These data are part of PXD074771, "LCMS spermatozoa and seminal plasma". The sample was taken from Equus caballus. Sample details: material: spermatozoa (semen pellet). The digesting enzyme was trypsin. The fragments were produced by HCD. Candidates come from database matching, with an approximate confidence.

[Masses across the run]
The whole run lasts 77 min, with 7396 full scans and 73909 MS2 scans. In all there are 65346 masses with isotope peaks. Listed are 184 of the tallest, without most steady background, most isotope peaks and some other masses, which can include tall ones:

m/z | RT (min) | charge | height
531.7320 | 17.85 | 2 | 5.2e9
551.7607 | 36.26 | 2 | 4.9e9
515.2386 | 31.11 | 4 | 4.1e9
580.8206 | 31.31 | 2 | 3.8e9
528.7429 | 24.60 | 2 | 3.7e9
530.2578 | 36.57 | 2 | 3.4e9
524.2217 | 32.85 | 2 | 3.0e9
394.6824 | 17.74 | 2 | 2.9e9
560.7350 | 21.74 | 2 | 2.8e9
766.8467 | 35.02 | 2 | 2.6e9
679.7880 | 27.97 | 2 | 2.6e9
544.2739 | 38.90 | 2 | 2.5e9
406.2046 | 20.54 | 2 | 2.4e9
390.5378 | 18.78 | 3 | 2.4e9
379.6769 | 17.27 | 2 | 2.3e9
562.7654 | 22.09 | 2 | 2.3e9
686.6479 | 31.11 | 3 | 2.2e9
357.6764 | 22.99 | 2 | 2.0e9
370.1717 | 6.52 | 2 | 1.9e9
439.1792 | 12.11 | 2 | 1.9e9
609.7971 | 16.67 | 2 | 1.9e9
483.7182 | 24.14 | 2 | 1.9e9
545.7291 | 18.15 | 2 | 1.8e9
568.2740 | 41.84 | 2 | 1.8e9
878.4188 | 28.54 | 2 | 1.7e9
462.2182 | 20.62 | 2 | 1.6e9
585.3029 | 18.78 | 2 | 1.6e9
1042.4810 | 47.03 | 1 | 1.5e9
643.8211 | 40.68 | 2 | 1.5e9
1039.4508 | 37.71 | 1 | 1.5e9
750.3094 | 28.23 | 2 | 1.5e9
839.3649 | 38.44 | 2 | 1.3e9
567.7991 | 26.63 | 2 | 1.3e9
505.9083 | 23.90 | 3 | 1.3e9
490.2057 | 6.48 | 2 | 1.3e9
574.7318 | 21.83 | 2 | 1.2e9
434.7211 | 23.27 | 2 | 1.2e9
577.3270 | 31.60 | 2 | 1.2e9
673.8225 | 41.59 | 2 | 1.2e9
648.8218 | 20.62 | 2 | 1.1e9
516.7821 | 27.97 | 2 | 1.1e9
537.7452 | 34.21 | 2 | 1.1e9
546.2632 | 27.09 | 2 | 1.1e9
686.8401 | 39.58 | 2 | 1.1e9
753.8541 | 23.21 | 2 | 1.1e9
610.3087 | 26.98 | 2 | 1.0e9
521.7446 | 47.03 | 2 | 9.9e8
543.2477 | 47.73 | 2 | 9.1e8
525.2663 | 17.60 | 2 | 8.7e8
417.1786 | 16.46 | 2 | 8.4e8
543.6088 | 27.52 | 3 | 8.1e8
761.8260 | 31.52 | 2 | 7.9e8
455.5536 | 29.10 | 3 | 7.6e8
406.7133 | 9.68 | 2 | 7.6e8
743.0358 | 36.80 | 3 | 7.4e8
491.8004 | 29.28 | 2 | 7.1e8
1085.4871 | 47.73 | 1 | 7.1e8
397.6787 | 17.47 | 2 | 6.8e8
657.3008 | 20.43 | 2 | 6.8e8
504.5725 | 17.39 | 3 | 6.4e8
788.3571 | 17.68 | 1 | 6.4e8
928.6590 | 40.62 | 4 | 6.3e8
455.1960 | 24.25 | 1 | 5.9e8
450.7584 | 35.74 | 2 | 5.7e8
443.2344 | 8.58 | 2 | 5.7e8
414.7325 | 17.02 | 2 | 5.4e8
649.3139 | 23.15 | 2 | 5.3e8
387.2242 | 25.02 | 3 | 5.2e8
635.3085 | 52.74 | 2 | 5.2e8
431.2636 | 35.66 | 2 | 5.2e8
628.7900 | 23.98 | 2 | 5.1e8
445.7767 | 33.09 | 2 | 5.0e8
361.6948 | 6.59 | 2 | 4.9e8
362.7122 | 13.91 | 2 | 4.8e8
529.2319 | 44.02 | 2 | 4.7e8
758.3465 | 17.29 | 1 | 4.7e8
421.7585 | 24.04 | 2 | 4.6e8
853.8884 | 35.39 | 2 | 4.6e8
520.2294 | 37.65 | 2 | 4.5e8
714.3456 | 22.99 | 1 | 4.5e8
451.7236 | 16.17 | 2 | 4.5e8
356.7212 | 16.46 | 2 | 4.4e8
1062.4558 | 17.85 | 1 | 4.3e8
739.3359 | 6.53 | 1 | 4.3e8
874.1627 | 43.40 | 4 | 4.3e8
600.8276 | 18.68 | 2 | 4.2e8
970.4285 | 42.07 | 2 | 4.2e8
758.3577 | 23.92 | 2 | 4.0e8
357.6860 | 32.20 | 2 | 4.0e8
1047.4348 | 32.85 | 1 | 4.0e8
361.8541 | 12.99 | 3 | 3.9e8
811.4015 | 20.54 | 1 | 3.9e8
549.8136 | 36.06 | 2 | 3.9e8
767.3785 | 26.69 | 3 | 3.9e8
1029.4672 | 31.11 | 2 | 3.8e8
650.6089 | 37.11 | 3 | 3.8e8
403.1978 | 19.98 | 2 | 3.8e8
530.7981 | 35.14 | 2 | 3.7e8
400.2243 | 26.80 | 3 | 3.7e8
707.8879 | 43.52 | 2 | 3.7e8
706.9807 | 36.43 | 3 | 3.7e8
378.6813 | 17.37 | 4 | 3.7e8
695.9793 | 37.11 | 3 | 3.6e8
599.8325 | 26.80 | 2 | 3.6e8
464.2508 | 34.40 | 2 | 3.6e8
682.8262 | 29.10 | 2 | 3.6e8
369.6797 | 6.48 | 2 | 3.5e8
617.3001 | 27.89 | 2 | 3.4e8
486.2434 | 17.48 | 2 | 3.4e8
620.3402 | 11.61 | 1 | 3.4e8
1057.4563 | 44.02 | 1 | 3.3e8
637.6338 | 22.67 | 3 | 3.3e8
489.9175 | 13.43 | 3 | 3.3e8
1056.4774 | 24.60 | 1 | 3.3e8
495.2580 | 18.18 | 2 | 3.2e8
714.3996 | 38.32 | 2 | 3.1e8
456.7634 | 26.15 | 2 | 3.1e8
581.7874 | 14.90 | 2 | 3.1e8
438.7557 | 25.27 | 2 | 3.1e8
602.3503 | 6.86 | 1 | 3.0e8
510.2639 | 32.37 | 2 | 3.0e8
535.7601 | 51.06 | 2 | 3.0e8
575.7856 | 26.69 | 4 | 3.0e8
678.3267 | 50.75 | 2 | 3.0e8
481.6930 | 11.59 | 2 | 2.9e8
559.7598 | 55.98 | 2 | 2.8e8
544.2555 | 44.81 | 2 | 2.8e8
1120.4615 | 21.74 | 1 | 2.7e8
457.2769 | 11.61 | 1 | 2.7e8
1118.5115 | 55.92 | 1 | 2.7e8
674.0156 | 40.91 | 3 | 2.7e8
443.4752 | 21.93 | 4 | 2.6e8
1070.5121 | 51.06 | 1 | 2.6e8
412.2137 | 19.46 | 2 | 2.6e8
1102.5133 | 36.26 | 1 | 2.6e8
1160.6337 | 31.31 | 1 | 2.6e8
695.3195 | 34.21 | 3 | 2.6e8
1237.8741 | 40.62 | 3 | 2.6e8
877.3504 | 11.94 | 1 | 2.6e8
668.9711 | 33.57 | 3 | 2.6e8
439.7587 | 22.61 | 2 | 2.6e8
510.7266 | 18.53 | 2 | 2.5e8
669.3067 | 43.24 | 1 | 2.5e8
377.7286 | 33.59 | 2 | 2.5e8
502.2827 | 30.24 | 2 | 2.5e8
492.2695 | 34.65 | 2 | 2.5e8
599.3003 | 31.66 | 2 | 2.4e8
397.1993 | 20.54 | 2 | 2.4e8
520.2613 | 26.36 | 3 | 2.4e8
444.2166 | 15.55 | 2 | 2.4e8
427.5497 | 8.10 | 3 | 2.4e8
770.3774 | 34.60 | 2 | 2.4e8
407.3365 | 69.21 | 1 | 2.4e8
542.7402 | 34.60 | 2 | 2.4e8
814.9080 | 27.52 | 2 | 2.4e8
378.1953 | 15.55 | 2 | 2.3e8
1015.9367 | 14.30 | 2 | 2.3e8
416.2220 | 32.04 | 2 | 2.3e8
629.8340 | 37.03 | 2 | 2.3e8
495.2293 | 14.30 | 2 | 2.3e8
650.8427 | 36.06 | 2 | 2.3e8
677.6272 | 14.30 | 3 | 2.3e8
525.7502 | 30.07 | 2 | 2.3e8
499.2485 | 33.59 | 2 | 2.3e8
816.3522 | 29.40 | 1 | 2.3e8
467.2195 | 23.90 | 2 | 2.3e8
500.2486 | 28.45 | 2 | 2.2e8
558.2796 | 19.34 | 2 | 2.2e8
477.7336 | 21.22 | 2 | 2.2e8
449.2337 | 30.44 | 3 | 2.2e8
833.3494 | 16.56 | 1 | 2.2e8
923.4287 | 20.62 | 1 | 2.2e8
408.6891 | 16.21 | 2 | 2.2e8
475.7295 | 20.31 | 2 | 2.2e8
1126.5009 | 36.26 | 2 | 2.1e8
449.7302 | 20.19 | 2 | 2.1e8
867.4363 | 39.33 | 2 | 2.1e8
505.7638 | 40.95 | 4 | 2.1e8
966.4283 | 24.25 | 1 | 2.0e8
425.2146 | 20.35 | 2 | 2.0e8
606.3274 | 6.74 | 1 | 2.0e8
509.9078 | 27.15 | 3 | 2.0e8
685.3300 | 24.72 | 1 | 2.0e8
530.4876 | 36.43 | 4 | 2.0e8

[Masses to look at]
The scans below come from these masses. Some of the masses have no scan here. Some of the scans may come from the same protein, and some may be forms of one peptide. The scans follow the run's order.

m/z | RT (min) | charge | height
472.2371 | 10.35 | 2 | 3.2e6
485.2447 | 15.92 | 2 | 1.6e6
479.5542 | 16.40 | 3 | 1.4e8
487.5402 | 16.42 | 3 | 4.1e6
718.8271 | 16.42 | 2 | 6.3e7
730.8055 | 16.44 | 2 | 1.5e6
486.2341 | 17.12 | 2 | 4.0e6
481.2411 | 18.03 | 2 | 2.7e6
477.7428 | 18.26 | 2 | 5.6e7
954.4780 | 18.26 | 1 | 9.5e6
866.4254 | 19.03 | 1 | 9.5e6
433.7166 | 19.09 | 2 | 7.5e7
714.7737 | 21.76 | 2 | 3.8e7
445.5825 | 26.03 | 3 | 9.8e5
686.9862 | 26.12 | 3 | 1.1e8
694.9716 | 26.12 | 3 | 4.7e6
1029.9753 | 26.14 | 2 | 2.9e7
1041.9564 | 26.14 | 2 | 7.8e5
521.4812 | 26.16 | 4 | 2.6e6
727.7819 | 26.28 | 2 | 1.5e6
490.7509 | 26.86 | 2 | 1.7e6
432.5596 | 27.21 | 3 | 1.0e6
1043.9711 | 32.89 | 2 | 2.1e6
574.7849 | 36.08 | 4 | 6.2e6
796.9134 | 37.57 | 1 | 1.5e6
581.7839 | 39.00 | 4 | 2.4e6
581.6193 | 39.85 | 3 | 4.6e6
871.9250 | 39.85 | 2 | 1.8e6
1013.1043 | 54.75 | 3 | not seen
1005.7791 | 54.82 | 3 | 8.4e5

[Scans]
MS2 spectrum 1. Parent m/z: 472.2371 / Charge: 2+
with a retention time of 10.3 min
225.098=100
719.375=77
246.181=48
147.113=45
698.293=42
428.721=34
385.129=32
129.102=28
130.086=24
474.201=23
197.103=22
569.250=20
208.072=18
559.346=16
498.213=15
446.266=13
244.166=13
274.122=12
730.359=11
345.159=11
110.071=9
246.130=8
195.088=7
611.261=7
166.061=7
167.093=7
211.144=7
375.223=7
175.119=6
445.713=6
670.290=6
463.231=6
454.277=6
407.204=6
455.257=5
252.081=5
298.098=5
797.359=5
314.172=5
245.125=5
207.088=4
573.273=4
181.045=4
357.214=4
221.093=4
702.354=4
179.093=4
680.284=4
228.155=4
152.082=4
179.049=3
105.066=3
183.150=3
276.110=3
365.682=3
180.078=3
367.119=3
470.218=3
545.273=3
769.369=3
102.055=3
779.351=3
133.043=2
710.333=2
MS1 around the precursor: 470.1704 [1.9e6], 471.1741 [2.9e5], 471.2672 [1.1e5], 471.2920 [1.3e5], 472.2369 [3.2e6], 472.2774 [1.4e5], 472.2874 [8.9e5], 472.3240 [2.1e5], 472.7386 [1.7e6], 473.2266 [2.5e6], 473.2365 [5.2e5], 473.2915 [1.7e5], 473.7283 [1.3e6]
Assignment: SHC[Carbamidomethyl]IAEVK
Certainty: 99%
Also possible: nothing close
Source protein: Albumin (ALB, P35747)
Assigned peaks: [(225.098, "b2"), (719.375, "y6"), (246.181, "y2"), (147.113, "y1"), (698.293, "b6"), (428.721, "y7^2"), (385.129, "b3"), (129.102, "y1-H2O"), (130.086, "y1-NH3"), (474.201, "int(C[Carbamidomethyl]IAE)"), (197.103, "a2"), (569.250, "b5"), (559.346, "y5"), (498.213, "b4"), (446.266, "y4"), (274.122, "int(C[Carbamidomethyl]I)"), (345.159, "int(C[Carbamidomethyl]IA)"), (110.071, "immonium H"), (375.223, "y3"), (463.231, "parent-H2O^2"), (298.098, "int(HC[Carbamidomethyl])"), (797.359, "b7"), (314.172, "int(IAE)"), (207.088, "b2-H2O"), (357.214, "y3-H2O"), (702.354, "y6-NH3"), (680.284, "b6-H2O"), (367.119, "b3-H2O"), (470.218, "a4"), (769.369, "a7"), (102.055, "immonium E"), (779.351, "b7-H2O"), (133.043, "immonium C(cam)")]

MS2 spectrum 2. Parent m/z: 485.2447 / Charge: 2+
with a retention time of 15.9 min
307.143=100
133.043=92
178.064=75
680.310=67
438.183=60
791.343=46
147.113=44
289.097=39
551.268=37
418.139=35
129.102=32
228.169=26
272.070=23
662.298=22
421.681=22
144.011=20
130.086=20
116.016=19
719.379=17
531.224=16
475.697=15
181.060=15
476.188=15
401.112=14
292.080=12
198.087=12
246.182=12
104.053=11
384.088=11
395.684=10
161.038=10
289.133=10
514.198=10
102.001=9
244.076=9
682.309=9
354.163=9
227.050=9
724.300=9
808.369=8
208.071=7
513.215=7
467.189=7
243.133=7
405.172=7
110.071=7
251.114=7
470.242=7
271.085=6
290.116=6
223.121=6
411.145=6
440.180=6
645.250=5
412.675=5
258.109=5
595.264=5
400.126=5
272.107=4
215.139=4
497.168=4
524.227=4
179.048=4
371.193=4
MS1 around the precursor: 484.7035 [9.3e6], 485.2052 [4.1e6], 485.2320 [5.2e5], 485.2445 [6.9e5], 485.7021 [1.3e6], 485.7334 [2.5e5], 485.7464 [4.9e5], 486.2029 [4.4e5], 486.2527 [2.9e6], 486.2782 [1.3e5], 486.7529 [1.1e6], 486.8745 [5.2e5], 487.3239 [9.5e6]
Assignment: [Delta:H(2)C(2)]-SHC[Carbamidomethyl]IAEVK
Certainty: 35%
Also possible: nothing close
Source protein: Albumin (ALB, P35747), if the peptide is right
Assigned peaks: [(133.043, "immonium C(cam)"), (147.113, "y1"), (129.102, "y1-H2O"), (228.169, "y2-H2O"), (130.086, "y1-NH3"), (719.379, "y6"), (246.182, "y2"), (289.133, "b5-H2O^2"), (724.300, "b6"), (110.071, "immonium H"), (251.114, "b2"), (223.121, "a2"), (411.145, "b3"), (595.264, "b5"), (524.227, "b4")]

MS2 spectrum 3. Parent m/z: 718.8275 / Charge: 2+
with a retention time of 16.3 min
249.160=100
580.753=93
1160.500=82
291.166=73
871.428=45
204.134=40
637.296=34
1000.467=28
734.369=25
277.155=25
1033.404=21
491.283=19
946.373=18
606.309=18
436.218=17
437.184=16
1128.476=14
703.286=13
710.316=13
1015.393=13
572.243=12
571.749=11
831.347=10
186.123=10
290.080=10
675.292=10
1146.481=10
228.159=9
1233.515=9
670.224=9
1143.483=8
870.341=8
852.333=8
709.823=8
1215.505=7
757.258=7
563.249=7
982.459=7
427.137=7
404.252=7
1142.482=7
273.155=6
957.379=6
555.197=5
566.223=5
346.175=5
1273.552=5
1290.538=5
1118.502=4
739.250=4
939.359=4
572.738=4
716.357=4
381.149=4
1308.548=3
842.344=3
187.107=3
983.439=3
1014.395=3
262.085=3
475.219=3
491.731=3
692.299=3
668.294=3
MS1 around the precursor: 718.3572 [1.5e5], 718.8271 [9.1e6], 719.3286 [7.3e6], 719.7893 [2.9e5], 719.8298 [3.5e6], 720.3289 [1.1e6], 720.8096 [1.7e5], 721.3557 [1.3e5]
Assignment: YIC[Carbamidomethyl]EHQDSISGK
Certainty: 99%
Also possible: nothing close
Source protein: Albumin (ALB, P35747)
Assigned peaks: [(249.160, "a2"), (580.753, "y10^2"), (1160.500, "y10"), (291.166, "y3"), (871.428, "y8"), (204.134, "y2"), (637.296, "y11^2"), (1000.467, "y9"), (734.369, "y7"), (277.155, "b2"), (1033.404, "b8"), (491.283, "y5"), (946.373, "b7"), (606.309, "y6"), (436.218, "y8^2"), (437.184, "b3"), (1128.476, "b9-H2O"), (703.286, "b5"), (710.316, "parent-NH3^2"), (1015.393, "b8-H2O"), (572.243, "y10-NH3^2"), (571.749, "y10-H2O^2"), (831.347, "b6"), (186.123, "y2-H2O"), (290.080, "int(C[Carbamidomethyl]E)"), (675.292, "a5"), (1146.481, "b9"), (1233.515, "b10"), (1143.483, "y10-NH3"), (709.823, "parent-H2O^2"), (1215.505, "b10-H2O"), (982.459, "y9-H2O"), (427.137, "int(C[Carbamidomethyl]EH)"), (404.252, "y4"), (1142.482, "y10-H2O"), (273.155, "y3-H2O"), (555.197, "int(C[Carbamidomethyl]EHQ)"), (566.223, "b4"), (1290.538, "b11"), (716.357, "y7-H2O"), (381.149, "int(HQD)"), (187.107, "y2-NH3"), (983.439, "y9-NH3"), (262.085, "int(C[Carbamidomethyl]E-CO)"), (491.731, "y9-H2O^2")]

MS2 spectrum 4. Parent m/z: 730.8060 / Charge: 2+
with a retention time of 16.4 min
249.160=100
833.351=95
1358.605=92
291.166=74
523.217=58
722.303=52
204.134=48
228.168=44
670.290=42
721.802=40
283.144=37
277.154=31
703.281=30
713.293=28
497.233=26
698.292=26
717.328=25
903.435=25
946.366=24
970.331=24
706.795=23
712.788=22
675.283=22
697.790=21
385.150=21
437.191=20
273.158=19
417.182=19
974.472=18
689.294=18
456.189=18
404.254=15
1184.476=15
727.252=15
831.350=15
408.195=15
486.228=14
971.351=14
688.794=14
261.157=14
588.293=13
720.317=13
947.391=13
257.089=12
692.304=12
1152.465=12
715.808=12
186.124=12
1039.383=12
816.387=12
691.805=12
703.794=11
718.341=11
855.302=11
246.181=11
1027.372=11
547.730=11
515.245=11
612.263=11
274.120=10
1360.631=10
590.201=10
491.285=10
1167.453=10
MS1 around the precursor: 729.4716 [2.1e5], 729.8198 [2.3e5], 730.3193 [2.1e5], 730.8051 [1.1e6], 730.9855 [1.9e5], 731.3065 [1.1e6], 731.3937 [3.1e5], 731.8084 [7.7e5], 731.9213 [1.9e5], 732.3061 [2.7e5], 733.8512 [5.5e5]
Compared with scan 3, this peptide measures about 23.96 Da heavier. Recurring here: that scan's b2, b3, b5, b6, y2, y3, y4 and y5. Moved by the same mass: that scan's b7 to 970.331, y10 to 1184.476.
Assignment: YIC[Carbamidomethyl]EHQDSISGK plus an aluminium ion in place of three protons (+23.958 Da), site not determined
Certainty: 90%
Also possible: nothing close
Source protein: Albumin (ALB, P35747)
Assigned peaks: [(249.160, "a2"), (291.166, "y3"), (722.303, "parent-NH3^2"), (204.134, "y2"), (721.802, "parent-H2O^2"), (277.154, "b2"), (703.281, "b5"), (970.331, "b7"), (437.191, "b3"), (273.158, "y3-H2O"), (404.254, "y4"), (1184.476, "y10"), (831.350, "b6"), (186.124, "y2-H2O"), (612.263, "y6-H2O"), (491.285, "y5"), (1167.453, "y10-NH3")]

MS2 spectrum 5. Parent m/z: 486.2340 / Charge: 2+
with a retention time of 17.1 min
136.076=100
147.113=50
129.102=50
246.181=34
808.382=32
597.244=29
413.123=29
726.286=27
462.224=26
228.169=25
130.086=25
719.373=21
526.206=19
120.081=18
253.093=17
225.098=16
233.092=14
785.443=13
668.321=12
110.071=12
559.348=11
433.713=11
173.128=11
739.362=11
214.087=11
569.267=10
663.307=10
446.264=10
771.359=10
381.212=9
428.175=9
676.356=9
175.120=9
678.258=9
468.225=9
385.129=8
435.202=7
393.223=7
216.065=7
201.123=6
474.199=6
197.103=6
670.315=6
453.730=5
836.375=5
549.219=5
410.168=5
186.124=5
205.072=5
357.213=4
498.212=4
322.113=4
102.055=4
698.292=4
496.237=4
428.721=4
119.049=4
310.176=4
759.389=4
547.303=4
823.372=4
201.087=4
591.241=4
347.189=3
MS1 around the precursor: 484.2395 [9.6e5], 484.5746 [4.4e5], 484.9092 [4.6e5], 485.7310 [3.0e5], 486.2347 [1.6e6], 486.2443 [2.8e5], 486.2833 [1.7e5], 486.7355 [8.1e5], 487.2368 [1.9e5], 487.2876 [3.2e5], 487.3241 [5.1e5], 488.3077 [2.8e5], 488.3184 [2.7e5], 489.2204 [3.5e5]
Against scan 1, the neutral mass is about 27.99 Da heavier. Shared peaks include that scan's y1, y2, y4, y5, y6 and y7^2. Shifted by that mass: that scan's b2 to 253.093, b3 to 413.123, b4 to 526.206, b5 to 597.244, b6 to 726.286.
Assignment: [Formyl]-SHC[Carbamidomethyl]IAEVK
Certainty: 85%
Also possible: nothing close
Source protein: Albumin (ALB, P35747)
Assigned peaks: [(147.113, "y1"), (129.102, "y1-H2O"), (246.181, "y2"), (597.244, "b5"), (413.123, "b3"), (726.286, "b6"), (228.169, "y2-H2O"), (130.086, "y1-NH3"), (719.373, "y6"), (526.206, "b4"), (253.093, "b2"), (225.098, "a2"), (110.071, "immonium H"), (559.348, "y5"), (446.264, "y4"), (385.129, "a3"), (474.199, "int(C[Carbamidomethyl]IAE)"), (357.213, "y3-H2O"), (498.212, "a4"), (102.055, "immonium E"), (698.292, "a6"), (428.721, "y7^2")]

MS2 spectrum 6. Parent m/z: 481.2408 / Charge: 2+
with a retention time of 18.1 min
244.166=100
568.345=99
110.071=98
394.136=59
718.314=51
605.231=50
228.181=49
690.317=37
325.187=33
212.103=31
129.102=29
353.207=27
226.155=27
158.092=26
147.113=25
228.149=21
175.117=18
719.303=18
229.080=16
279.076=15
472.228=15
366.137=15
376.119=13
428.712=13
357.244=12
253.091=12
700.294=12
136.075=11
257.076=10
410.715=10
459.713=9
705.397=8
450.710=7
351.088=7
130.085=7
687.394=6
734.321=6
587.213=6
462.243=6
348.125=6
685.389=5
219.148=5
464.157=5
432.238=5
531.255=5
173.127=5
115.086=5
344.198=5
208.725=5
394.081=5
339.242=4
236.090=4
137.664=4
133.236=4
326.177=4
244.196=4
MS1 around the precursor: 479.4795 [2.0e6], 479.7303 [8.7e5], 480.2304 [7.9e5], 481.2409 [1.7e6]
Assignment: [Delta:H(2)C(2)]-DDHPNLPK
Certainty: 85%
Also possible: nothing close
Source protein: Albumin (ALB, P35747)
Assigned peaks: [(244.166, "y2"), (568.345, "y5"), (110.071, "immonium H"), (394.136, "b3"), (718.314, "b6"), (605.231, "b5"), (690.317, "a6"), (325.187, "int(PNL)"), (212.103, "int(PN)"), (129.102, "y1-H2O"), (353.207, "y6^2"), (226.155, "y2-H2O"), (147.113, "y1"), (229.080, "a2"), (472.228, "parent-H2O^2"), (366.137, "a3"), (376.119, "b3-H2O"), (357.244, "y3"), (253.091, "int(DH)"), (257.076, "b2"), (410.715, "y7^2"), (705.397, "y6"), (130.085, "y1-NH3"), (587.213, "b5-H2O"), (462.243, "int(HPNL)")]

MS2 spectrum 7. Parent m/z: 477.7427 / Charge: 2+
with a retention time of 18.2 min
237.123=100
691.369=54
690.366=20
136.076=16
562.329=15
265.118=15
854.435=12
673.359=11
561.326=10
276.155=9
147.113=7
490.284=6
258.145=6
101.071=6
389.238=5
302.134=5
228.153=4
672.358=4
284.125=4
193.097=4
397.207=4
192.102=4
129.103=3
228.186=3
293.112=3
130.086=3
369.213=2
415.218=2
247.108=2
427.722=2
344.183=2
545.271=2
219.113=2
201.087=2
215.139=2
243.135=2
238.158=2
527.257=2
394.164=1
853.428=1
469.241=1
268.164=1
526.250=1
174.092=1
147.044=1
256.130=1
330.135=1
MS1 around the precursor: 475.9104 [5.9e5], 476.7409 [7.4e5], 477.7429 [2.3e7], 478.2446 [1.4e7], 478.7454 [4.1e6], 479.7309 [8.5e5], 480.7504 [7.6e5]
Assignment: TYEATLEK
Certainty: 99%
Also possible: nothing close
Source protein: Albumin (ALB, P35747)
Assigned peaks: [(237.123, "a2"), (690.366, "y6"), (136.076, "immonium Y"), (265.118, "b2"), (561.326, "y5"), (276.155, "y2"), (147.113, "y1"), (490.284, "y4"), (258.145, "y2-H2O"), (389.238, "y3"), (302.134, "int(EAT)"), (672.358, "y6-H2O"), (284.125, "int(EAT-H2O)"), (129.103, "y1-H2O"), (293.112, "int(YE)"), (130.086, "y1-NH3"), (415.218, "int(EATL)"), (247.108, "b2-H2O"), (344.183, "int(TLE)"), (201.087, "int(EA)"), (215.139, "int(TL)"), (243.135, "int(LE)"), (394.164, "b3"), (853.428, "y7")]

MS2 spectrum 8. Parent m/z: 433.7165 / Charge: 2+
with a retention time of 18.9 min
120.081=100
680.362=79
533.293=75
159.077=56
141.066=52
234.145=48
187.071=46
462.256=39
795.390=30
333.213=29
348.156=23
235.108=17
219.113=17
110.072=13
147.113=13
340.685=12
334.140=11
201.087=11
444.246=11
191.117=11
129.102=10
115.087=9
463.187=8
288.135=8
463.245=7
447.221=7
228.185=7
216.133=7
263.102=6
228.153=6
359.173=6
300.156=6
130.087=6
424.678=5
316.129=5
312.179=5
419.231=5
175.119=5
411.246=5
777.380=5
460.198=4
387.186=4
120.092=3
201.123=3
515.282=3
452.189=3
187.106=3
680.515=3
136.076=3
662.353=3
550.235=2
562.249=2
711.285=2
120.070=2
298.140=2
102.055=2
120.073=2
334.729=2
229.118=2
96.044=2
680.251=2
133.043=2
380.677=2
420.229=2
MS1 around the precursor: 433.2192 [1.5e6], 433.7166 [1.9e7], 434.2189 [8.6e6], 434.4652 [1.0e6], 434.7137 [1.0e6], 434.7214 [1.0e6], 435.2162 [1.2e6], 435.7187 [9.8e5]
Assignment: ADFAEVSK
Certainty: 99%
Also possible: nothing close
Source protein: Albumin (ALB, P35747)
Assigned peaks: [(120.081, "immonium F"), (680.362, "y6"), (533.293, "y5"), (159.077, "a2"), (234.145, "y2"), (187.071, "b2"), (462.256, "y4"), (795.390, "y7"), (333.213, "y3"), (348.156, "int(FAE)"), (235.108, "int(DF-CO)"), (219.113, "int(FA)"), (147.113, "y1"), (340.685, "y6^2"), (334.140, "b3"), (201.087, "int(AE)"), (444.246, "y4-H2O"), (191.117, "int(FA-CO)"), (129.102, "y1-H2O"), (447.221, "int(FAEV)"), (216.133, "y2-H2O"), (263.102, "int(DF)"), (300.156, "int(AEV)"), (130.087, "y1-NH3"), (316.129, "b3-H2O"), (777.380, "y7-H2O"), (387.186, "int(AEVS)"), (201.123, "int(EV-CO)"), (515.282, "y5-H2O"), (187.106, "int(VS)"), (662.353, "y6-H2O"), (102.055, "immonium E"), (229.118, "int(EV)")]

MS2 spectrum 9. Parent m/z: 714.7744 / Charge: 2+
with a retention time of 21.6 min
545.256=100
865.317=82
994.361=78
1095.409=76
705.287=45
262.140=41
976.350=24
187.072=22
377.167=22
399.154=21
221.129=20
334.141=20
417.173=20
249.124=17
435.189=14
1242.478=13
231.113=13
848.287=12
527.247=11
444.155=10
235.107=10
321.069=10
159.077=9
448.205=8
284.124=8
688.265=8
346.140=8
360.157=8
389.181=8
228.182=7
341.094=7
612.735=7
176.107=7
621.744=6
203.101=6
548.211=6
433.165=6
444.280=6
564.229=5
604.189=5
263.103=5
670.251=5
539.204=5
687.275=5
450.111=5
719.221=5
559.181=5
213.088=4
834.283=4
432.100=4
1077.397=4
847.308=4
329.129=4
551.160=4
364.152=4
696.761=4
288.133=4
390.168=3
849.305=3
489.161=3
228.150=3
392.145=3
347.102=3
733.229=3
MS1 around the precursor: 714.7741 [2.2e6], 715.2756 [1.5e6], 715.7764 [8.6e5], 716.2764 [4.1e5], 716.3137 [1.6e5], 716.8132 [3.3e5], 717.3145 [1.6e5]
Assignment: ADFTEC[Carbamidomethyl]C[Carbamidomethyl]PADDK
Certainty: 99%
Also possible: nothing close
Source protein: Albumin (ALB, P35747)
Assigned peaks: [(545.256, "y5"), (865.317, "y7"), (994.361, "y8"), (1095.409, "y9"), (705.287, "y6"), (262.140, "y2"), (976.350, "y8-H2O"), (187.072, "b2"), (377.167, "y3"), (399.154, "int(PADD)"), (221.129, "int(FT-CO)"), (334.141, "b3"), (417.173, "b4-H2O"), (249.124, "int(FT)"), (435.189, "b4"), (1242.478, "y10"), (231.113, "int(FT-H2O)"), (848.287, "y7-NH3"), (527.247, "y5-H2O"), (444.155, "int(C[Carbamidomethyl]PAD)"), (235.107, "int(DF-CO)"), (321.069, "int(C[Carbamidomethyl]C[Carbamidomethyl])"), (159.077, "a2"), (448.205, "y4"), (284.124, "int(PAD)"), (688.265, "y6-NH3"), (346.140, "int(DFT-H2O)"), (612.735, "y10-H2O^2"), (621.744, "y10^2"), (548.211, "y9^2"), (433.165, "y7^2"), (564.229, "b5"), (263.103, "int(DF)"), (670.251, "y11-H2O^2"), (539.204, "y9-H2O^2"), (687.275, "y6-H2O"), (450.111, "int(EC[Carbamidomethyl]C[Carbamidomethyl])"), (432.100, "int(EC[Carbamidomethyl]C[Carbamidomethyl]-H2O)"), (1077.397, "y9-H2O"), (847.308, "y7-H2O"), (329.129, "int(C[Carbamidomethyl]PA)"), (551.160, "int(TEC[Carbamidomethyl]C[Carbamidomethyl])"), (364.152, "int(DFT)"), (489.161, "int(C[Carbamidomethyl]C[Carbamidomethyl]PA)")]

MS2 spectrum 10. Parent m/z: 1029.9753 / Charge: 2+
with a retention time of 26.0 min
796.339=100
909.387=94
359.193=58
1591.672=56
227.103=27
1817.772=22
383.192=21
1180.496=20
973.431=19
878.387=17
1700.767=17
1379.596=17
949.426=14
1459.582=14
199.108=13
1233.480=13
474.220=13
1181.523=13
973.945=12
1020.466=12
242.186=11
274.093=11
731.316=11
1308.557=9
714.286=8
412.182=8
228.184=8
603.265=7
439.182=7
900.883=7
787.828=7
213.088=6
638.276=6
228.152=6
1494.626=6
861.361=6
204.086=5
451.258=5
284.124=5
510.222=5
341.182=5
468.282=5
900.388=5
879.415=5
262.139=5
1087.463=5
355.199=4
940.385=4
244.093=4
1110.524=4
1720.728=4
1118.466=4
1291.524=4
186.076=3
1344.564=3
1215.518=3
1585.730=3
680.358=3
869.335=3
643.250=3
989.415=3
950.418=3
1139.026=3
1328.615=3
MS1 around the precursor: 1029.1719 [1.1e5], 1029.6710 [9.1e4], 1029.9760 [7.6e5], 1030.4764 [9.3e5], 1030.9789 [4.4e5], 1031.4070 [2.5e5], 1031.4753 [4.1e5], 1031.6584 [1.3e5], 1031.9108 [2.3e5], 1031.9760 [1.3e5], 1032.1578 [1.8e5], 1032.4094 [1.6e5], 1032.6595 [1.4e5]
Assignment: LKPEPDAQC[Carbamidomethyl]AAFQEDPDK
Certainty: 99%
Also possible: nothing close
Source protein: Albumin (ALB, P35747)
Assigned peaks: [(796.339, "y14^2"), (909.387, "y16^2"), (359.193, "y3"), (1591.672, "y14"), (227.103, "int(PE)"), (1817.772, "y16"), (1180.496, "y10"), (973.431, "y17^2"), (878.387, "y7"), (1700.767, "b15"), (1379.596, "y12"), (949.426, "y8"), (199.108, "int(PE-CO)"), (474.220, "y4"), (1020.466, "y9"), (242.186, "b2"), (731.316, "y6"), (1308.557, "y11"), (714.286, "y6-NH3"), (412.182, "int(PDAQ)"), (603.265, "y5"), (439.182, "int(PEPD)"), (900.883, "y16-NH3^2"), (787.828, "y14-NH3^2"), (213.088, "int(PD)"), (638.276, "int(PEPDAQ)"), (1494.626, "y13"), (861.361, "y7-NH3"), (451.258, "b4-NH3"), (284.124, "int(PDA)"), (510.222, "int(PEPDA)"), (341.182, "y3-H2O"), (468.282, "b4"), (900.388, "y16-H2O^2"), (262.139, "y2"), (355.199, "int(KPE)"), (1110.524, "b10"), (1720.728, "y15"), (1291.524, "y11-NH3"), (1585.730, "b14"), (680.358, "b6"), (643.250, "int(PDAQC[Carbamidomethyl]A)"), (1328.615, "b12")]

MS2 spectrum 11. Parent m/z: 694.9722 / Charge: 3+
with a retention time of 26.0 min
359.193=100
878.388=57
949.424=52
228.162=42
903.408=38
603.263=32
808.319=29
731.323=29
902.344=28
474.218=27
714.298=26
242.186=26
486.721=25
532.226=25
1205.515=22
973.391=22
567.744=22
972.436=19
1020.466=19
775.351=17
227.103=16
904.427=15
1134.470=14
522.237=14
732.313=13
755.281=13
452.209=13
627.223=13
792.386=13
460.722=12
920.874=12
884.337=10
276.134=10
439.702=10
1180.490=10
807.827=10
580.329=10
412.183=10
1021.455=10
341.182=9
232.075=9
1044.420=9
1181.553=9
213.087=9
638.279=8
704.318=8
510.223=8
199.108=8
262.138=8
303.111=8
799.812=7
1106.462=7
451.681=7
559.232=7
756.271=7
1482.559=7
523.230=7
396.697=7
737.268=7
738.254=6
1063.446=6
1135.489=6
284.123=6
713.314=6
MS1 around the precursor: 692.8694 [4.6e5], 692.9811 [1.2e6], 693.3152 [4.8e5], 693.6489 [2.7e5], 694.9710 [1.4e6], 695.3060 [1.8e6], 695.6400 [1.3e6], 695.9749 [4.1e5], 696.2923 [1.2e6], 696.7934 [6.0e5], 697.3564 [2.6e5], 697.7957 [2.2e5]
Relative to scan 10, the neutral mass is about 23.96 Da heavier. The peaks in common include that scan's y3, y4, y5, y6, y7, y8, y9 and y10. Moved by the same mass, divided by the ion's charge: scan 10's b6 to 704.318, b10 to 1134.470, y14^2 to 808.319.
Assignment: LKPEPDAQC[Carbamidomethyl]AAFQEDPDK, carrying an aluminium ion in place of three protons (+23.958 Da) at an undetermined site
Certainty: 90%
Also possible: nothing close
Source protein: Albumin (ALB, P35747)
Assigned peaks: [(359.193, "y3"), (878.388, "y7"), (949.424, "y8"), (903.408, "b8"), (603.263, "y5"), (808.319, "y14^2"), (731.323, "y6"), (474.218, "y4"), (714.298, "y6-NH3"), (242.186, "b2"), (532.226, "b9^2"), (1205.515, "b11"), (567.744, "b10^2"), (1020.466, "y9"), (775.351, "b7"), (227.103, "int(PE)"), (1134.470, "b10"), (732.313, "b13-NH3^2"), (452.209, "b8^2"), (276.134, "int(FQ)"), (439.702, "y7^2"), (1180.490, "y10"), (341.182, "y3-H2O"), (232.075, "int(C[Carbamidomethyl]A)"), (213.087, "int(DP)"), (704.318, "b6"), (199.108, "int(PE-CO)"), (262.138, "y2"), (303.111, "int(C[Carbamidomethyl]AA)"), (799.812, "y14-NH3^2"), (559.232, "b10-NH3^2"), (1063.446, "b9"), (713.314, "y6-H2O")]

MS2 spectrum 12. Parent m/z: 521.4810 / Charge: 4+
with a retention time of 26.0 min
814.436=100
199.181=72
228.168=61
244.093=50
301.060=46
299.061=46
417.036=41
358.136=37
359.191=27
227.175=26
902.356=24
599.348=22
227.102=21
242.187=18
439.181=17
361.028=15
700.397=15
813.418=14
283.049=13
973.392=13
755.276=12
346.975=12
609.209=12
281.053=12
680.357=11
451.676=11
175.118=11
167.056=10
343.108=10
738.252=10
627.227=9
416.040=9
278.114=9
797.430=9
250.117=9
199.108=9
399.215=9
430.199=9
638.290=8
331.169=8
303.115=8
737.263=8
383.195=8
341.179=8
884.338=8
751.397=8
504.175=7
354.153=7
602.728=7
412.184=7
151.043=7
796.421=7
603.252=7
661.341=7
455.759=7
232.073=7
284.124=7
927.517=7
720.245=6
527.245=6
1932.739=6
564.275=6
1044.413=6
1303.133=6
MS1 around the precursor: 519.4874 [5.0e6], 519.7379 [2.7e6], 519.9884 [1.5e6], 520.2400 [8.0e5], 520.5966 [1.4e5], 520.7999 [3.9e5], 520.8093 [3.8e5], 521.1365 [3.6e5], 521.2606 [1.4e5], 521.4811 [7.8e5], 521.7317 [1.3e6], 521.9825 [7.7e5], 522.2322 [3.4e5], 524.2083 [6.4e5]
Relative to scan 10, the neutral mass is about 23.96 Da heavier. Shared peaks include that scan's b2, b6 and y3. Shifted by that mass: that scan's y5 to 627.227, y6 to 755.276, y7 to 902.356, y8 to 973.392, y9 to 1044.413.
Assignment: LKPEPDAQC[Carbamidomethyl]AAFQEDPDK, carrying an aluminium ion in place of three protons (+23.958 Da) at an undetermined site
Certainty: 90%
Also possible: nothing close
Source protein: Albumin (ALB, P35747)
Assigned peaks: [(359.191, "y3"), (902.356, "y7"), (242.187, "b2"), (973.392, "y8"), (755.276, "y6"), (609.209, "y5-H2O"), (680.357, "b6"), (451.676, "y7^2"), (738.252, "y6-NH3"), (627.227, "y5"), (737.263, "y6-H2O"), (341.179, "y3-H2O"), (884.338, "y7-H2O"), (751.397, "b7"), (602.728, "y10^2"), (1044.413, "y9")]

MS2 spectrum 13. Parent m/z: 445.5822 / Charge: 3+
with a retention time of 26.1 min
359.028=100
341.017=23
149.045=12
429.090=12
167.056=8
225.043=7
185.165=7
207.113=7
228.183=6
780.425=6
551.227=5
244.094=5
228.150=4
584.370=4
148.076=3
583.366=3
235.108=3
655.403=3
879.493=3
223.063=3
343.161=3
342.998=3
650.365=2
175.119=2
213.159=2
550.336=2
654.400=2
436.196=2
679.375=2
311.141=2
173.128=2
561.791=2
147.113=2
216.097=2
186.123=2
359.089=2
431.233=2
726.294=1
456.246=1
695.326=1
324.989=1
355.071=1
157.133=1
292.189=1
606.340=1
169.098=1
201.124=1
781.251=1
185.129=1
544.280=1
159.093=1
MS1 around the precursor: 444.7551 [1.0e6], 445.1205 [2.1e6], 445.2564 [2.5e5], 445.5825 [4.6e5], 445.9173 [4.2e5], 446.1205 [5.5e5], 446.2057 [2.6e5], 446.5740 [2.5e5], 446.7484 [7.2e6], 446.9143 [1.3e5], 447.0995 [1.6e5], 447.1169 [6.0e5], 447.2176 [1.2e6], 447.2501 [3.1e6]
Assignment: LVNEVTEFAK[Carbamidomethyl]K
Certainty: 35%
Also possible: nothing close
Source protein: Albumin (ALB, P35747), if the peptide is right
Assigned peaks: [(185.165, "a2"), (780.425, "y6"), (879.493, "y7"), (213.159, "b2"), (550.336, "y4"), (679.375, "y5"), (561.791, "y9^2"), (147.113, "y1"), (456.246, "b4")]

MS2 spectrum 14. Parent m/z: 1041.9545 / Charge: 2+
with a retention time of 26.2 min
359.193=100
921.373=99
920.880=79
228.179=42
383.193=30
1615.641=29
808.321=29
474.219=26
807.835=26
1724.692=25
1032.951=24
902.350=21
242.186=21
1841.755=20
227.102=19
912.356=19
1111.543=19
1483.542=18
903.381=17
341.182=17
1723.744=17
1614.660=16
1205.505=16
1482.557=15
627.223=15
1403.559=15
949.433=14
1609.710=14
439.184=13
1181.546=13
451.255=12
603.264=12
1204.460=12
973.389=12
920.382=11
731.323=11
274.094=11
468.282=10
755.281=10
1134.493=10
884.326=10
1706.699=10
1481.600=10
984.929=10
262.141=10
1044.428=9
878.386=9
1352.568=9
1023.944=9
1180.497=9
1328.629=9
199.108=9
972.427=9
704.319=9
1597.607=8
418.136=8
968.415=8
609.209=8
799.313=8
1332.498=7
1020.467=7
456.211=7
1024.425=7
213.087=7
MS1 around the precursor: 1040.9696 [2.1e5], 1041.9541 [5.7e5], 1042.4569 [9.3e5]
The same neutral mass as scan 11, at another charge and at about the same time. Shared peaks include scan 11's y4, y5, y6, y7, y8, y9, y10 and y14^2.
Assignment: LKPEPDAQC[Carbamidomethyl]AAFQEDPDK with an aluminium ion in place of three protons (+23.958 Da) (unlocalised)
Certainty: 90%
Also possible: nothing close
Source protein: Albumin (ALB, P35747)
Assigned peaks: [(359.193, "y3"), (921.373, "y16^2"), (1615.641, "y14"), (808.321, "y14^2"), (474.219, "y4"), (1724.692, "b15"), (1032.951, "parent-H2O^2"), (242.186, "b2"), (1841.755, "y16"), (227.102, "int(PE)"), (912.356, "y16-H2O^2"), (341.182, "y3-H2O"), (1205.505, "b11"), (949.433, "y8"), (1609.710, "b14"), (451.255, "b4-NH3"), (603.264, "y5"), (731.323, "y6"), (468.282, "b4"), (1134.493, "b10"), (1706.699, "b15-H2O"), (262.141, "y2"), (878.386, "y7"), (1352.568, "b12"), (1180.497, "y10"), (199.108, "int(PE-CO)"), (704.319, "b6"), (1597.607, "y14-H2O"), (799.313, "y14-H2O^2"), (1020.467, "y9"), (456.211, "y4-H2O"), (213.087, "int(DP)")]

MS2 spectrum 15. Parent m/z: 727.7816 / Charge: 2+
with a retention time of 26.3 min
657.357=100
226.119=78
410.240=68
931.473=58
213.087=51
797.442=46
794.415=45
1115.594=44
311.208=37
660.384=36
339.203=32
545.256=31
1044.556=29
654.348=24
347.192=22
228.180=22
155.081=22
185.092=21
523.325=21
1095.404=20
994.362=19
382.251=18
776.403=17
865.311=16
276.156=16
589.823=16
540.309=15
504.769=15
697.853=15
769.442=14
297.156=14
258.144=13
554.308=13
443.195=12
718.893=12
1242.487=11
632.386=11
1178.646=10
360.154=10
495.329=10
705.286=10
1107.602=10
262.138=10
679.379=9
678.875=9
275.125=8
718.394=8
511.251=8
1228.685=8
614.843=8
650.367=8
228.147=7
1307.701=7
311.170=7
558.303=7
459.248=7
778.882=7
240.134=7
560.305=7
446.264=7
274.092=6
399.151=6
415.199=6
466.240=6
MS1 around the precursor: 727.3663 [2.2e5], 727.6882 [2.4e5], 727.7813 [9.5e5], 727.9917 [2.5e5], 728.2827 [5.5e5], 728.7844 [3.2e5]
Compared with scan 9, this peptide measures about 26.01 Da heavier. The peaks in common include that scan's y2, y5, y6, y7, y8, y9 and y10. Moved by the same mass: that scan's b2 to 213.087, b3 to 360.154.
Assignment: [Delta:H(2)C(2)]-ADFTEC[Carbamidomethyl]C[Carbamidomethyl]PADDK
Certainty: 75%
Also possible: nothing close
Source protein: Albumin (ALB, P35747), if the peptide is right
Assigned peaks: [(213.087, "b2"), (545.256, "y5"), (185.092, "a2"), (1095.404, "y9"), (994.362, "y8"), (865.311, "y7"), (443.195, "b4-H2O"), (1242.487, "y10"), (360.154, "b3"), (705.286, "y6"), (262.138, "y2")]

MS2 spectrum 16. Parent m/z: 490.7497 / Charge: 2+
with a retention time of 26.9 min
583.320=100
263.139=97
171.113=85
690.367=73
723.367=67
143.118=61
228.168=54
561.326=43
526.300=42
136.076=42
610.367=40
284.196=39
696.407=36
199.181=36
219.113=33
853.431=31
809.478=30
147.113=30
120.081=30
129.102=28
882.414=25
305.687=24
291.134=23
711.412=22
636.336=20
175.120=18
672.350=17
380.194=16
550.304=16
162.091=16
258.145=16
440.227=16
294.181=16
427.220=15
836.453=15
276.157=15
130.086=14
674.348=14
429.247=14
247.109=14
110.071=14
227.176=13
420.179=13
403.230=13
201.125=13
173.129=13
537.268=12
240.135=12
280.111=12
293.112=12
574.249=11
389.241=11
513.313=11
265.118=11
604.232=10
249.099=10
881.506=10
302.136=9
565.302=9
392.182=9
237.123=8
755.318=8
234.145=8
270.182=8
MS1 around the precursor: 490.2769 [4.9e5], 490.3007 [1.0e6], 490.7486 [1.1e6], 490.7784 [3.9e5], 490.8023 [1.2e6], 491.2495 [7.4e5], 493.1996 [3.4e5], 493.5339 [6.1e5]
Compared with scan 7, this peptide measures about 26.01 Da heavier. Shared peaks include that scan's y1, y2, y3, y5, y6 and y7. Moved by the same mass: that scan's b2 to 291.134, b3 to 420.179.
Assignment: [Delta:H(2)C(2)]-TYEATLEK
Certainty: 85%
Also possible: nothing close
Source protein: Albumin (ALB, P35747)
Assigned peaks: [(263.139, "a2"), (690.367, "y6"), (561.326, "y5"), (136.076, "immonium Y"), (853.431, "y7"), (147.113, "y1"), (129.102, "y1-H2O"), (291.134, "b2"), (672.350, "y6-H2O"), (258.145, "y2-H2O"), (427.220, "y7^2"), (276.157, "y2"), (130.086, "y1-NH3"), (420.179, "b3"), (574.249, "b5-H2O"), (389.241, "y3"), (302.136, "int(EAT)"), (392.182, "a3")]

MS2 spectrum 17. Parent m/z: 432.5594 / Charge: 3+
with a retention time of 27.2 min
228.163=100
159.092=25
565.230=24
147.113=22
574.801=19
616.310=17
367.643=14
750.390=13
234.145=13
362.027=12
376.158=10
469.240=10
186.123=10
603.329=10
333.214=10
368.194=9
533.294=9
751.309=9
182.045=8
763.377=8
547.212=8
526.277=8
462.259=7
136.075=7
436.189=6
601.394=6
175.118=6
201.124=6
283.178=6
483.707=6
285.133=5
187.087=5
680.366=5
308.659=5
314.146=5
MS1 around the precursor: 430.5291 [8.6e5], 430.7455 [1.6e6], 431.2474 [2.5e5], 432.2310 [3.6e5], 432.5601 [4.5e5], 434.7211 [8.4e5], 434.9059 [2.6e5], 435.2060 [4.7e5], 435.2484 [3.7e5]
Compared with scan 8, this peptide measures about 429.24 Da heavier. Shared peaks include scan 8's y1, y2, y3, y4, y5 and y6. Moved by the same mass: that scan's b2 to 616.310 (b5 here), b3 to 763.377 (b6 here).
Assignment: FPK[Carbamidomethyl]ADFAEVSK
Certainty: 65%
Also possible: FPKAD[Carbamidomethyl]FAEVSK 5%
The site of the modification is ambiguous.
Source protein: Albumin (ALB, P35747), if the peptide is right
Assigned peaks (best match): [(147.113, "y1"), (574.801, "y10^2"), (616.310, "b5"), (234.145, "y2"), (469.240, "int(PK[Carbamidomethyl]AD)"), (333.214, "y3"), (533.294, "y5"), (763.377, "b6"), (526.277, "y9^2"), (462.259, "y4"), (680.366, "y6"), (308.659, "b5^2")]

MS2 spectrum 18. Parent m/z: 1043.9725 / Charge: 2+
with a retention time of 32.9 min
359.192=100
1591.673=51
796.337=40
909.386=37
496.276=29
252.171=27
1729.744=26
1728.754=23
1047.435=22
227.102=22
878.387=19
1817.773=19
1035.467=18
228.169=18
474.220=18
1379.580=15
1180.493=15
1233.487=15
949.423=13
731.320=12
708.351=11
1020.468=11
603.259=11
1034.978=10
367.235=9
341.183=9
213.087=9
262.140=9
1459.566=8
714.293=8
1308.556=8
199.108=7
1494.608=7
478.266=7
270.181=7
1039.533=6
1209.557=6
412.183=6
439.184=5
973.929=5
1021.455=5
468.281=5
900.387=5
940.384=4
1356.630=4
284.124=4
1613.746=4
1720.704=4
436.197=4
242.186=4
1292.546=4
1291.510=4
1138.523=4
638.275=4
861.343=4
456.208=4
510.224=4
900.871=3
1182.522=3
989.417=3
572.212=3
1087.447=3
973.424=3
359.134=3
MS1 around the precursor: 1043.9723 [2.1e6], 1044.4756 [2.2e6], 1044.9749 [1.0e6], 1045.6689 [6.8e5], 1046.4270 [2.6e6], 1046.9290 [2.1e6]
Against scan 10, this peptide measures about 27.99 Da heavier. The peaks in common include that scan's y12, y13, y14, y14^2, y15, y16, y16^2 and y17^2. Moved by the same mass: scan 10's b2 to 270.181, b4 to 496.276, b6 to 708.351, b10 to 1138.523, b12 to 1356.630.
Assignment: [Formyl]-LKPEPDAQC[Carbamidomethyl]AAFQEDPDK
Certainty: 85%
Also possible: nothing close
Source protein: Albumin (ALB, P35747)
Assigned peaks: [(359.192, "y3"), (1591.673, "y14"), (796.337, "y14^2"), (909.386, "y16^2"), (496.276, "b4"), (252.171, "b2-H2O"), (1729.744, "b15 iso1"), (1728.754, "b15"), (227.102, "int(PE)"), (878.387, "y7"), (1817.773, "y16"), (1035.467, "parent-NH3^2"), (474.220, "y4"), (1379.580, "y12"), (1180.493, "y10"), (949.423, "y8"), (731.320, "y6"), (708.351, "b6"), (1020.468, "y9"), (603.259, "y5"), (1034.978, "parent-H2O^2"), (367.235, "b3"), (341.183, "y3-H2O"), (213.087, "int(PD)"), (262.140, "y2"), (714.293, "y6-NH3"), (1308.556, "y11"), (199.108, "int(PE-CO)"), (1494.608, "y13"), (478.266, "b4-H2O"), (270.181, "b2"), (1209.557, "b11"), (412.183, "int(PDAQ)"), (439.184, "int(PEPD)"), (973.929, "y17^2 iso1"), (468.281, "a4"), (900.387, "y16-H2O^2"), (1356.630, "b12"), (284.124, "int(PDA)"), (1613.746, "b14"), (1720.704, "y15"), (242.186, "a2"), (1291.510, "y11-NH3"), (1138.523, "b10"), (638.275, "int(PEPDAQ)"), (456.208, "y4-H2O"), (900.871, "y16-NH3^2"), (572.212, "int(PDAQC[Carbamidomethyl])"), (973.424, "y17^2")]

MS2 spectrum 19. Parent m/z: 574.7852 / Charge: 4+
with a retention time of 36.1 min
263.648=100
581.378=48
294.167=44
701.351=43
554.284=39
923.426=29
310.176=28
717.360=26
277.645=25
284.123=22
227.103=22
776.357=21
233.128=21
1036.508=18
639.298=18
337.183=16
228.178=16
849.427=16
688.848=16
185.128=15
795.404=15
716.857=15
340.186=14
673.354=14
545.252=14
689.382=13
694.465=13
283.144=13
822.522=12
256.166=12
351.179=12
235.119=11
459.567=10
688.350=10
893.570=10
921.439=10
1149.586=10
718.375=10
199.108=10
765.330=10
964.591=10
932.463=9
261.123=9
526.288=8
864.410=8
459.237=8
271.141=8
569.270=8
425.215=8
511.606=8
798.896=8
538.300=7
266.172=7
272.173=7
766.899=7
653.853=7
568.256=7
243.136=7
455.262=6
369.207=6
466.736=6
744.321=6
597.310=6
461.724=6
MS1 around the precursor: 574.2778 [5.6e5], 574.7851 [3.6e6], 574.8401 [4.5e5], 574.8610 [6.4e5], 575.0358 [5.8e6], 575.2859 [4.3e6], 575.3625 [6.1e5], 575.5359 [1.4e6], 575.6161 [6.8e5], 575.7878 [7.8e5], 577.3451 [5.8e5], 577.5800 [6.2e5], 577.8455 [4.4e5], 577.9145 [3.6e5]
Assignment: RHPYFYGPELLFHAEEYK
Certainty: 99%
Also possible: nothing close
Source protein: Albumin (ALB, P35747)
Assigned peaks: [(294.167, "b2"), (701.351, "b5"), (554.284, "b4"), (923.426, "y7"), (310.176, "y2"), (717.360, "y12^2 iso1"), (277.645, "b4^2"), (284.123, "int(GPE)"), (776.357, "y6"), (1036.508, "y8"), (639.298, "y5"), (688.848, "y11^2 iso1"), (716.857, "y12^2"), (340.186, "int(PEL)"), (673.354, "a5"), (545.252, "int(HPYF)"), (351.179, "b5^2"), (459.567, "y11^3 iso1"), (688.350, "y11^2"), (921.439, "b7"), (1149.586, "y9"), (526.288, "a4"), (864.410, "b6"), (459.237, "y11^3"), (266.172, "a2"), (568.256, "y4")]
Probable second peptide in the scan: ALAAQLPVLPR/2 at m/z 574.86, with b2 185.128, b3 256.166, y2 272.173, b5 455.262, y5 581.378, y6 694.465, y7 822.522, y9 964.591

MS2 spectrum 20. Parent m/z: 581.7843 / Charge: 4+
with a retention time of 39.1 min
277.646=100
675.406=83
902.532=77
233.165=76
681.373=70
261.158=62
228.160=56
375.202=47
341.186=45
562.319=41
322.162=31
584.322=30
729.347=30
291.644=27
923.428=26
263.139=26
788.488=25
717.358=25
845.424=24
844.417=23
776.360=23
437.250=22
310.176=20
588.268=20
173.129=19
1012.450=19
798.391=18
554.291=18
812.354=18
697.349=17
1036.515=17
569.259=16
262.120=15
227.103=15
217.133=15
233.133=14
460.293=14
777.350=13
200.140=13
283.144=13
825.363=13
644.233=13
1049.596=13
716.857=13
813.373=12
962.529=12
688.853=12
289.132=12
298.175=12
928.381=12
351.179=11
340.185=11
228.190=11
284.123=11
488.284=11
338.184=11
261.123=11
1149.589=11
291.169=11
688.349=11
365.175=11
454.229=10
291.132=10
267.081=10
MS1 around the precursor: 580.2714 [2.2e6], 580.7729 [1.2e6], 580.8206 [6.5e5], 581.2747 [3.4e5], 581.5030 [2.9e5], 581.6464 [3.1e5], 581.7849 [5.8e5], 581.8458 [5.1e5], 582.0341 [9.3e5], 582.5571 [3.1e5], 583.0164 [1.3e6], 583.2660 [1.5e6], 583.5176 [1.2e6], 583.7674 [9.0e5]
Compared with scan 19, this peptide measures about 28.00 Da heavier. Recurring here: scan 19's y2, y6, y7, y8, y9, y11^2 and y12^2. Shifted by that mass, divided by the ion's charge: that scan's b2 to 322.162, b4^2 to 291.644, b5 to 729.347, b5^2 to 365.175.
Assignment: [Formyl]-RHPYFYGPELLFHAEEYK
Certainty: 65%
Also possible: nothing close
Source protein: Albumin (ALB, P35747), if the peptide is right
Assigned peaks: [(322.162, "b2"), (729.347, "b5"), (291.644, "b4^2"), (923.428, "y7"), (776.360, "y6"), (310.176, "y2"), (588.268, "b9^2"), (798.391, "y13^2"), (1036.515, "y8"), (716.857, "y12^2"), (688.853, "y11^2 iso1"), (1149.589, "y9"), (688.349, "y11^2"), (365.175, "b5^2")]

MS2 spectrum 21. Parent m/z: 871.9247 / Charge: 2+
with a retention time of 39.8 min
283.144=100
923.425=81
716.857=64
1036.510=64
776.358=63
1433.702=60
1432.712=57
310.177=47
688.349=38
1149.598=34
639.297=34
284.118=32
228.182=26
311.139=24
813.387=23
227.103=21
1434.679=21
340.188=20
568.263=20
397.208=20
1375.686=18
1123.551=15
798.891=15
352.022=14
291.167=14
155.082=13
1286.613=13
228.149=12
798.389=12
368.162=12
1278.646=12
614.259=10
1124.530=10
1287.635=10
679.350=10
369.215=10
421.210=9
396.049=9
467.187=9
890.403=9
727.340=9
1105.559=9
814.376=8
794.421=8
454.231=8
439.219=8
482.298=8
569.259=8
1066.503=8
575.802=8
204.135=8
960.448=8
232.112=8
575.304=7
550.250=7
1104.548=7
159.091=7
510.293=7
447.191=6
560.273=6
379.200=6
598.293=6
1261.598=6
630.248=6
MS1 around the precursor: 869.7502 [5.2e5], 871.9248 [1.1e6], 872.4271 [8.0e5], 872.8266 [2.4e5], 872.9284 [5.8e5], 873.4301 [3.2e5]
Relative to scan 19, the neutral mass is about 553.28 Da lighter. The peaks in common include that scan's y4, y5, y6, y7, y8, y9, y11^2 and y12^2. Moved by the same mass: that scan's b6 to 311.139 (b2 here), b7 to 368.162 (b3 here).
Assignment: FYGPELLFHAEEYK
Certainty: 99%
Also possible: nothing close
Source protein: Albumin (ALB, P35747)
Assigned peaks: [(283.144, "a2"), (923.425, "y7"), (716.857, "y12^2"), (1036.510, "y8"), (776.358, "y6"), (1432.712, "y12"), (310.177, "y2"), (688.349, "y11^2"), (1149.598, "y9"), (639.297, "y5"), (311.139, "b2"), (227.103, "int(PE)"), (340.188, "int(PEL)"), (568.263, "y4"), (397.208, "int(GPEL)"), (1375.686, "y11"), (798.891, "y13^2 iso1"), (155.082, "int(GP)"), (1286.613, "b11-H2O"), (798.389, "y13^2"), (368.162, "b3"), (1278.646, "y10"), (679.350, "y11-H2O^2"), (421.210, "y3-H2O"), (467.187, "int(HAEE)"), (1105.559, "b9 iso1"), (439.219, "y3"), (575.802, "y9^2 iso1"), (575.304, "y9^2"), (550.250, "y4-H2O"), (1104.548, "b9"), (447.191, "int(YGPE)"), (1261.598, "y10-NH3")]

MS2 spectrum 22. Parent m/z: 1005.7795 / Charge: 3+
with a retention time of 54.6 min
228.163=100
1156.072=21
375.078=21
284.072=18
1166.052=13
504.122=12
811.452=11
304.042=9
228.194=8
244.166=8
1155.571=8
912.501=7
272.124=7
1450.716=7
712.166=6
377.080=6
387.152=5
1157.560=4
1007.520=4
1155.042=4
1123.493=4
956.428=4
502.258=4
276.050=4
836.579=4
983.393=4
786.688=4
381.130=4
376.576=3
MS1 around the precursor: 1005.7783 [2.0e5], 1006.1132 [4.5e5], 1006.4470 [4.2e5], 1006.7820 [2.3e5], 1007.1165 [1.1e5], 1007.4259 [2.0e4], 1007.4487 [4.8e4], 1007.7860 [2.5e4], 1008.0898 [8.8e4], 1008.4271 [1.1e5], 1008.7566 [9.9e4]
Assignment: C[Carbamidomethyl]C[Carbamidomethyl]AEADPPAC[Carbamidomethyl]YATVFDQFTPLVEEPK
Certainty: 60%
Also possible: nothing close
Source protein: a variant or close relative of Albumin (ALB, P35747), if the peptide is right
Assigned peaks: [(811.452, "y7"), (244.166, "y2"), (912.501, "y8"), (1155.042, "y20^2"), (502.258, "y4")]

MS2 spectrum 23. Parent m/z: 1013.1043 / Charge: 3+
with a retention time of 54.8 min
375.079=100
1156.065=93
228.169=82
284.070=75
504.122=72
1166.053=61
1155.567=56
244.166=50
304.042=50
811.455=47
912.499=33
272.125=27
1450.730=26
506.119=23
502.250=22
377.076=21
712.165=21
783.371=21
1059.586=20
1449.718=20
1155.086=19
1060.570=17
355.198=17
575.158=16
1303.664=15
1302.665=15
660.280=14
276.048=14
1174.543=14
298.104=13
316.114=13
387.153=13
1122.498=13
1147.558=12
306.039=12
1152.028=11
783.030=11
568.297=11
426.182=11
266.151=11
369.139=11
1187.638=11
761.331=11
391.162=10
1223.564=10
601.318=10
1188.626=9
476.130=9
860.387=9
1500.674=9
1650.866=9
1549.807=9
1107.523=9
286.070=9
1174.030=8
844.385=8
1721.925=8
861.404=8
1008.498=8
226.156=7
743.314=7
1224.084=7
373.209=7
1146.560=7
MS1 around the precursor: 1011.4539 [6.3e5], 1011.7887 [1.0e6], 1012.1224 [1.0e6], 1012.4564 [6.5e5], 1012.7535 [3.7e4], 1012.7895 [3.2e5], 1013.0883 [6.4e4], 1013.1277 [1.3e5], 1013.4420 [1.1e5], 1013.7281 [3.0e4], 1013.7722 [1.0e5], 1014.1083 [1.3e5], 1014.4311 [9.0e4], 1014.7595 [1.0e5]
Assignment: none found

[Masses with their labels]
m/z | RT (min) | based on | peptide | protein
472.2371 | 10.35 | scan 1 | SHC[Carbamidomethyl]IAEVK | ALB
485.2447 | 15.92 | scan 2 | [Delta:H(2)C(2)]-SHC[Carbamidomethyl]IAEVK (only a guess) | ALB, if the peptide is right
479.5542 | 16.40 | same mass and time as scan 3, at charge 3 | YIC[Carbamidomethyl]EHQDSISGK | ALB
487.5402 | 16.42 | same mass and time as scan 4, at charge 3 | YIC[Carbamidomethyl]EHQDSISGK plus an aluminium ion in place of three protons (+23.958 Da), site not determined | ALB
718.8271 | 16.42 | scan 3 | YIC[Carbamidomethyl]EHQDSISGK | ALB
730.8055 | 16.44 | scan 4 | YIC[Carbamidomethyl]EHQDSISGK with an aluminium ion in place of three protons (+23.958 Da) (unlocalised) | ALB
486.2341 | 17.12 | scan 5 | [Formyl]-SHC[Carbamidomethyl]IAEVK | ALB
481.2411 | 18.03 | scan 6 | [Delta:H(2)C(2)]-DDHPNLPK | ALB
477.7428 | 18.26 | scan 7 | TYEATLEK | ALB
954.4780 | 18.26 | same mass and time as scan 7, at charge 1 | TYEATLEK | ALB
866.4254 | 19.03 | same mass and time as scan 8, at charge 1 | ADFAEVSK | ALB
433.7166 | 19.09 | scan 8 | ADFAEVSK | ALB
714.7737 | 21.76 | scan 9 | ADFTEC[Carbamidomethyl]C[Carbamidomethyl]PADDK | ALB
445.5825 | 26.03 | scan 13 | LVNEVTEFAK[Carbamidomethyl]K (only a guess) | ALB, if the peptide is right
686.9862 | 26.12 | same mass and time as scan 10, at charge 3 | LKPEPDAQC[Carbamidomethyl]AAFQEDPDK | ALB
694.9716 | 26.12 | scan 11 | LKPEPDAQC[Carbamidomethyl]AAFQEDPDK, carrying an aluminium ion in place of three protons (+23.958 Da) at an undetermined site | ALB
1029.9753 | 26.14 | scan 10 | LKPEPDAQC[Carbamidomethyl]AAFQEDPDK | ALB
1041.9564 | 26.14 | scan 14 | LKPEPDAQC[Carbamidomethyl]AAFQEDPDK with an aluminium ion in place of three protons (+23.958 Da) (unlocalised) | ALB
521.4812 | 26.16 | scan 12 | LKPEPDAQC[Carbamidomethyl]AAFQEDPDK with an aluminium ion in place of three protons (+23.958 Da) (unlocalised) | ALB
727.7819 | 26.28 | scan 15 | [Delta:H(2)C(2)]-ADFTEC[Carbamidomethyl]C[Carbamidomethyl]PADDK (uncertain) | ALB, if the peptide is right
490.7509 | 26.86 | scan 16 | [Delta:H(2)C(2)]-TYEATLEK | ALB
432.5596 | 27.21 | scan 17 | FPK[Carbamidomethyl]ADFAEVSK (uncertain) | ALB, if the peptide is right
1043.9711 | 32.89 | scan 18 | [Formyl]-LKPEPDAQC[Carbamidomethyl]AAFQEDPDK | ALB
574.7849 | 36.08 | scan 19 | RHPYFYGPELLFHAEEYK | ALB
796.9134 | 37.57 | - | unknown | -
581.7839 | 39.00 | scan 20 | [Formyl]-RHPYFYGPELLFHAEEYK (uncertain) | ALB, if the peptide is right
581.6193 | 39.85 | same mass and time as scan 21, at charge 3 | FYGPELLFHAEEYK | ALB
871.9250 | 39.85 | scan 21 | FYGPELLFHAEEYK | ALB
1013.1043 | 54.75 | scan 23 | unknown | -
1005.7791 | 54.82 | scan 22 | C[Carbamidomethyl]C[Carbamidomethyl]AEADPPAC[Carbamidomethyl]YATVFDQFTPLVEEPK (uncertain) | a variant or close relative of ALB, if the peptide is right

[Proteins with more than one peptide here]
- Scans 1, 3, 4, 5, 6, 7, 8, 9, 10, 11, 12, 14, 16, 18, 19 and 21: 9 peptides of Albumin (ALB, P35747). These scans cover residues 131-156, 168-197, 249-256, 286-297, 310-317 and 375-382 of its 607 residues. Scans 2, 13, 15, 17, 20 and 22 may belong here too.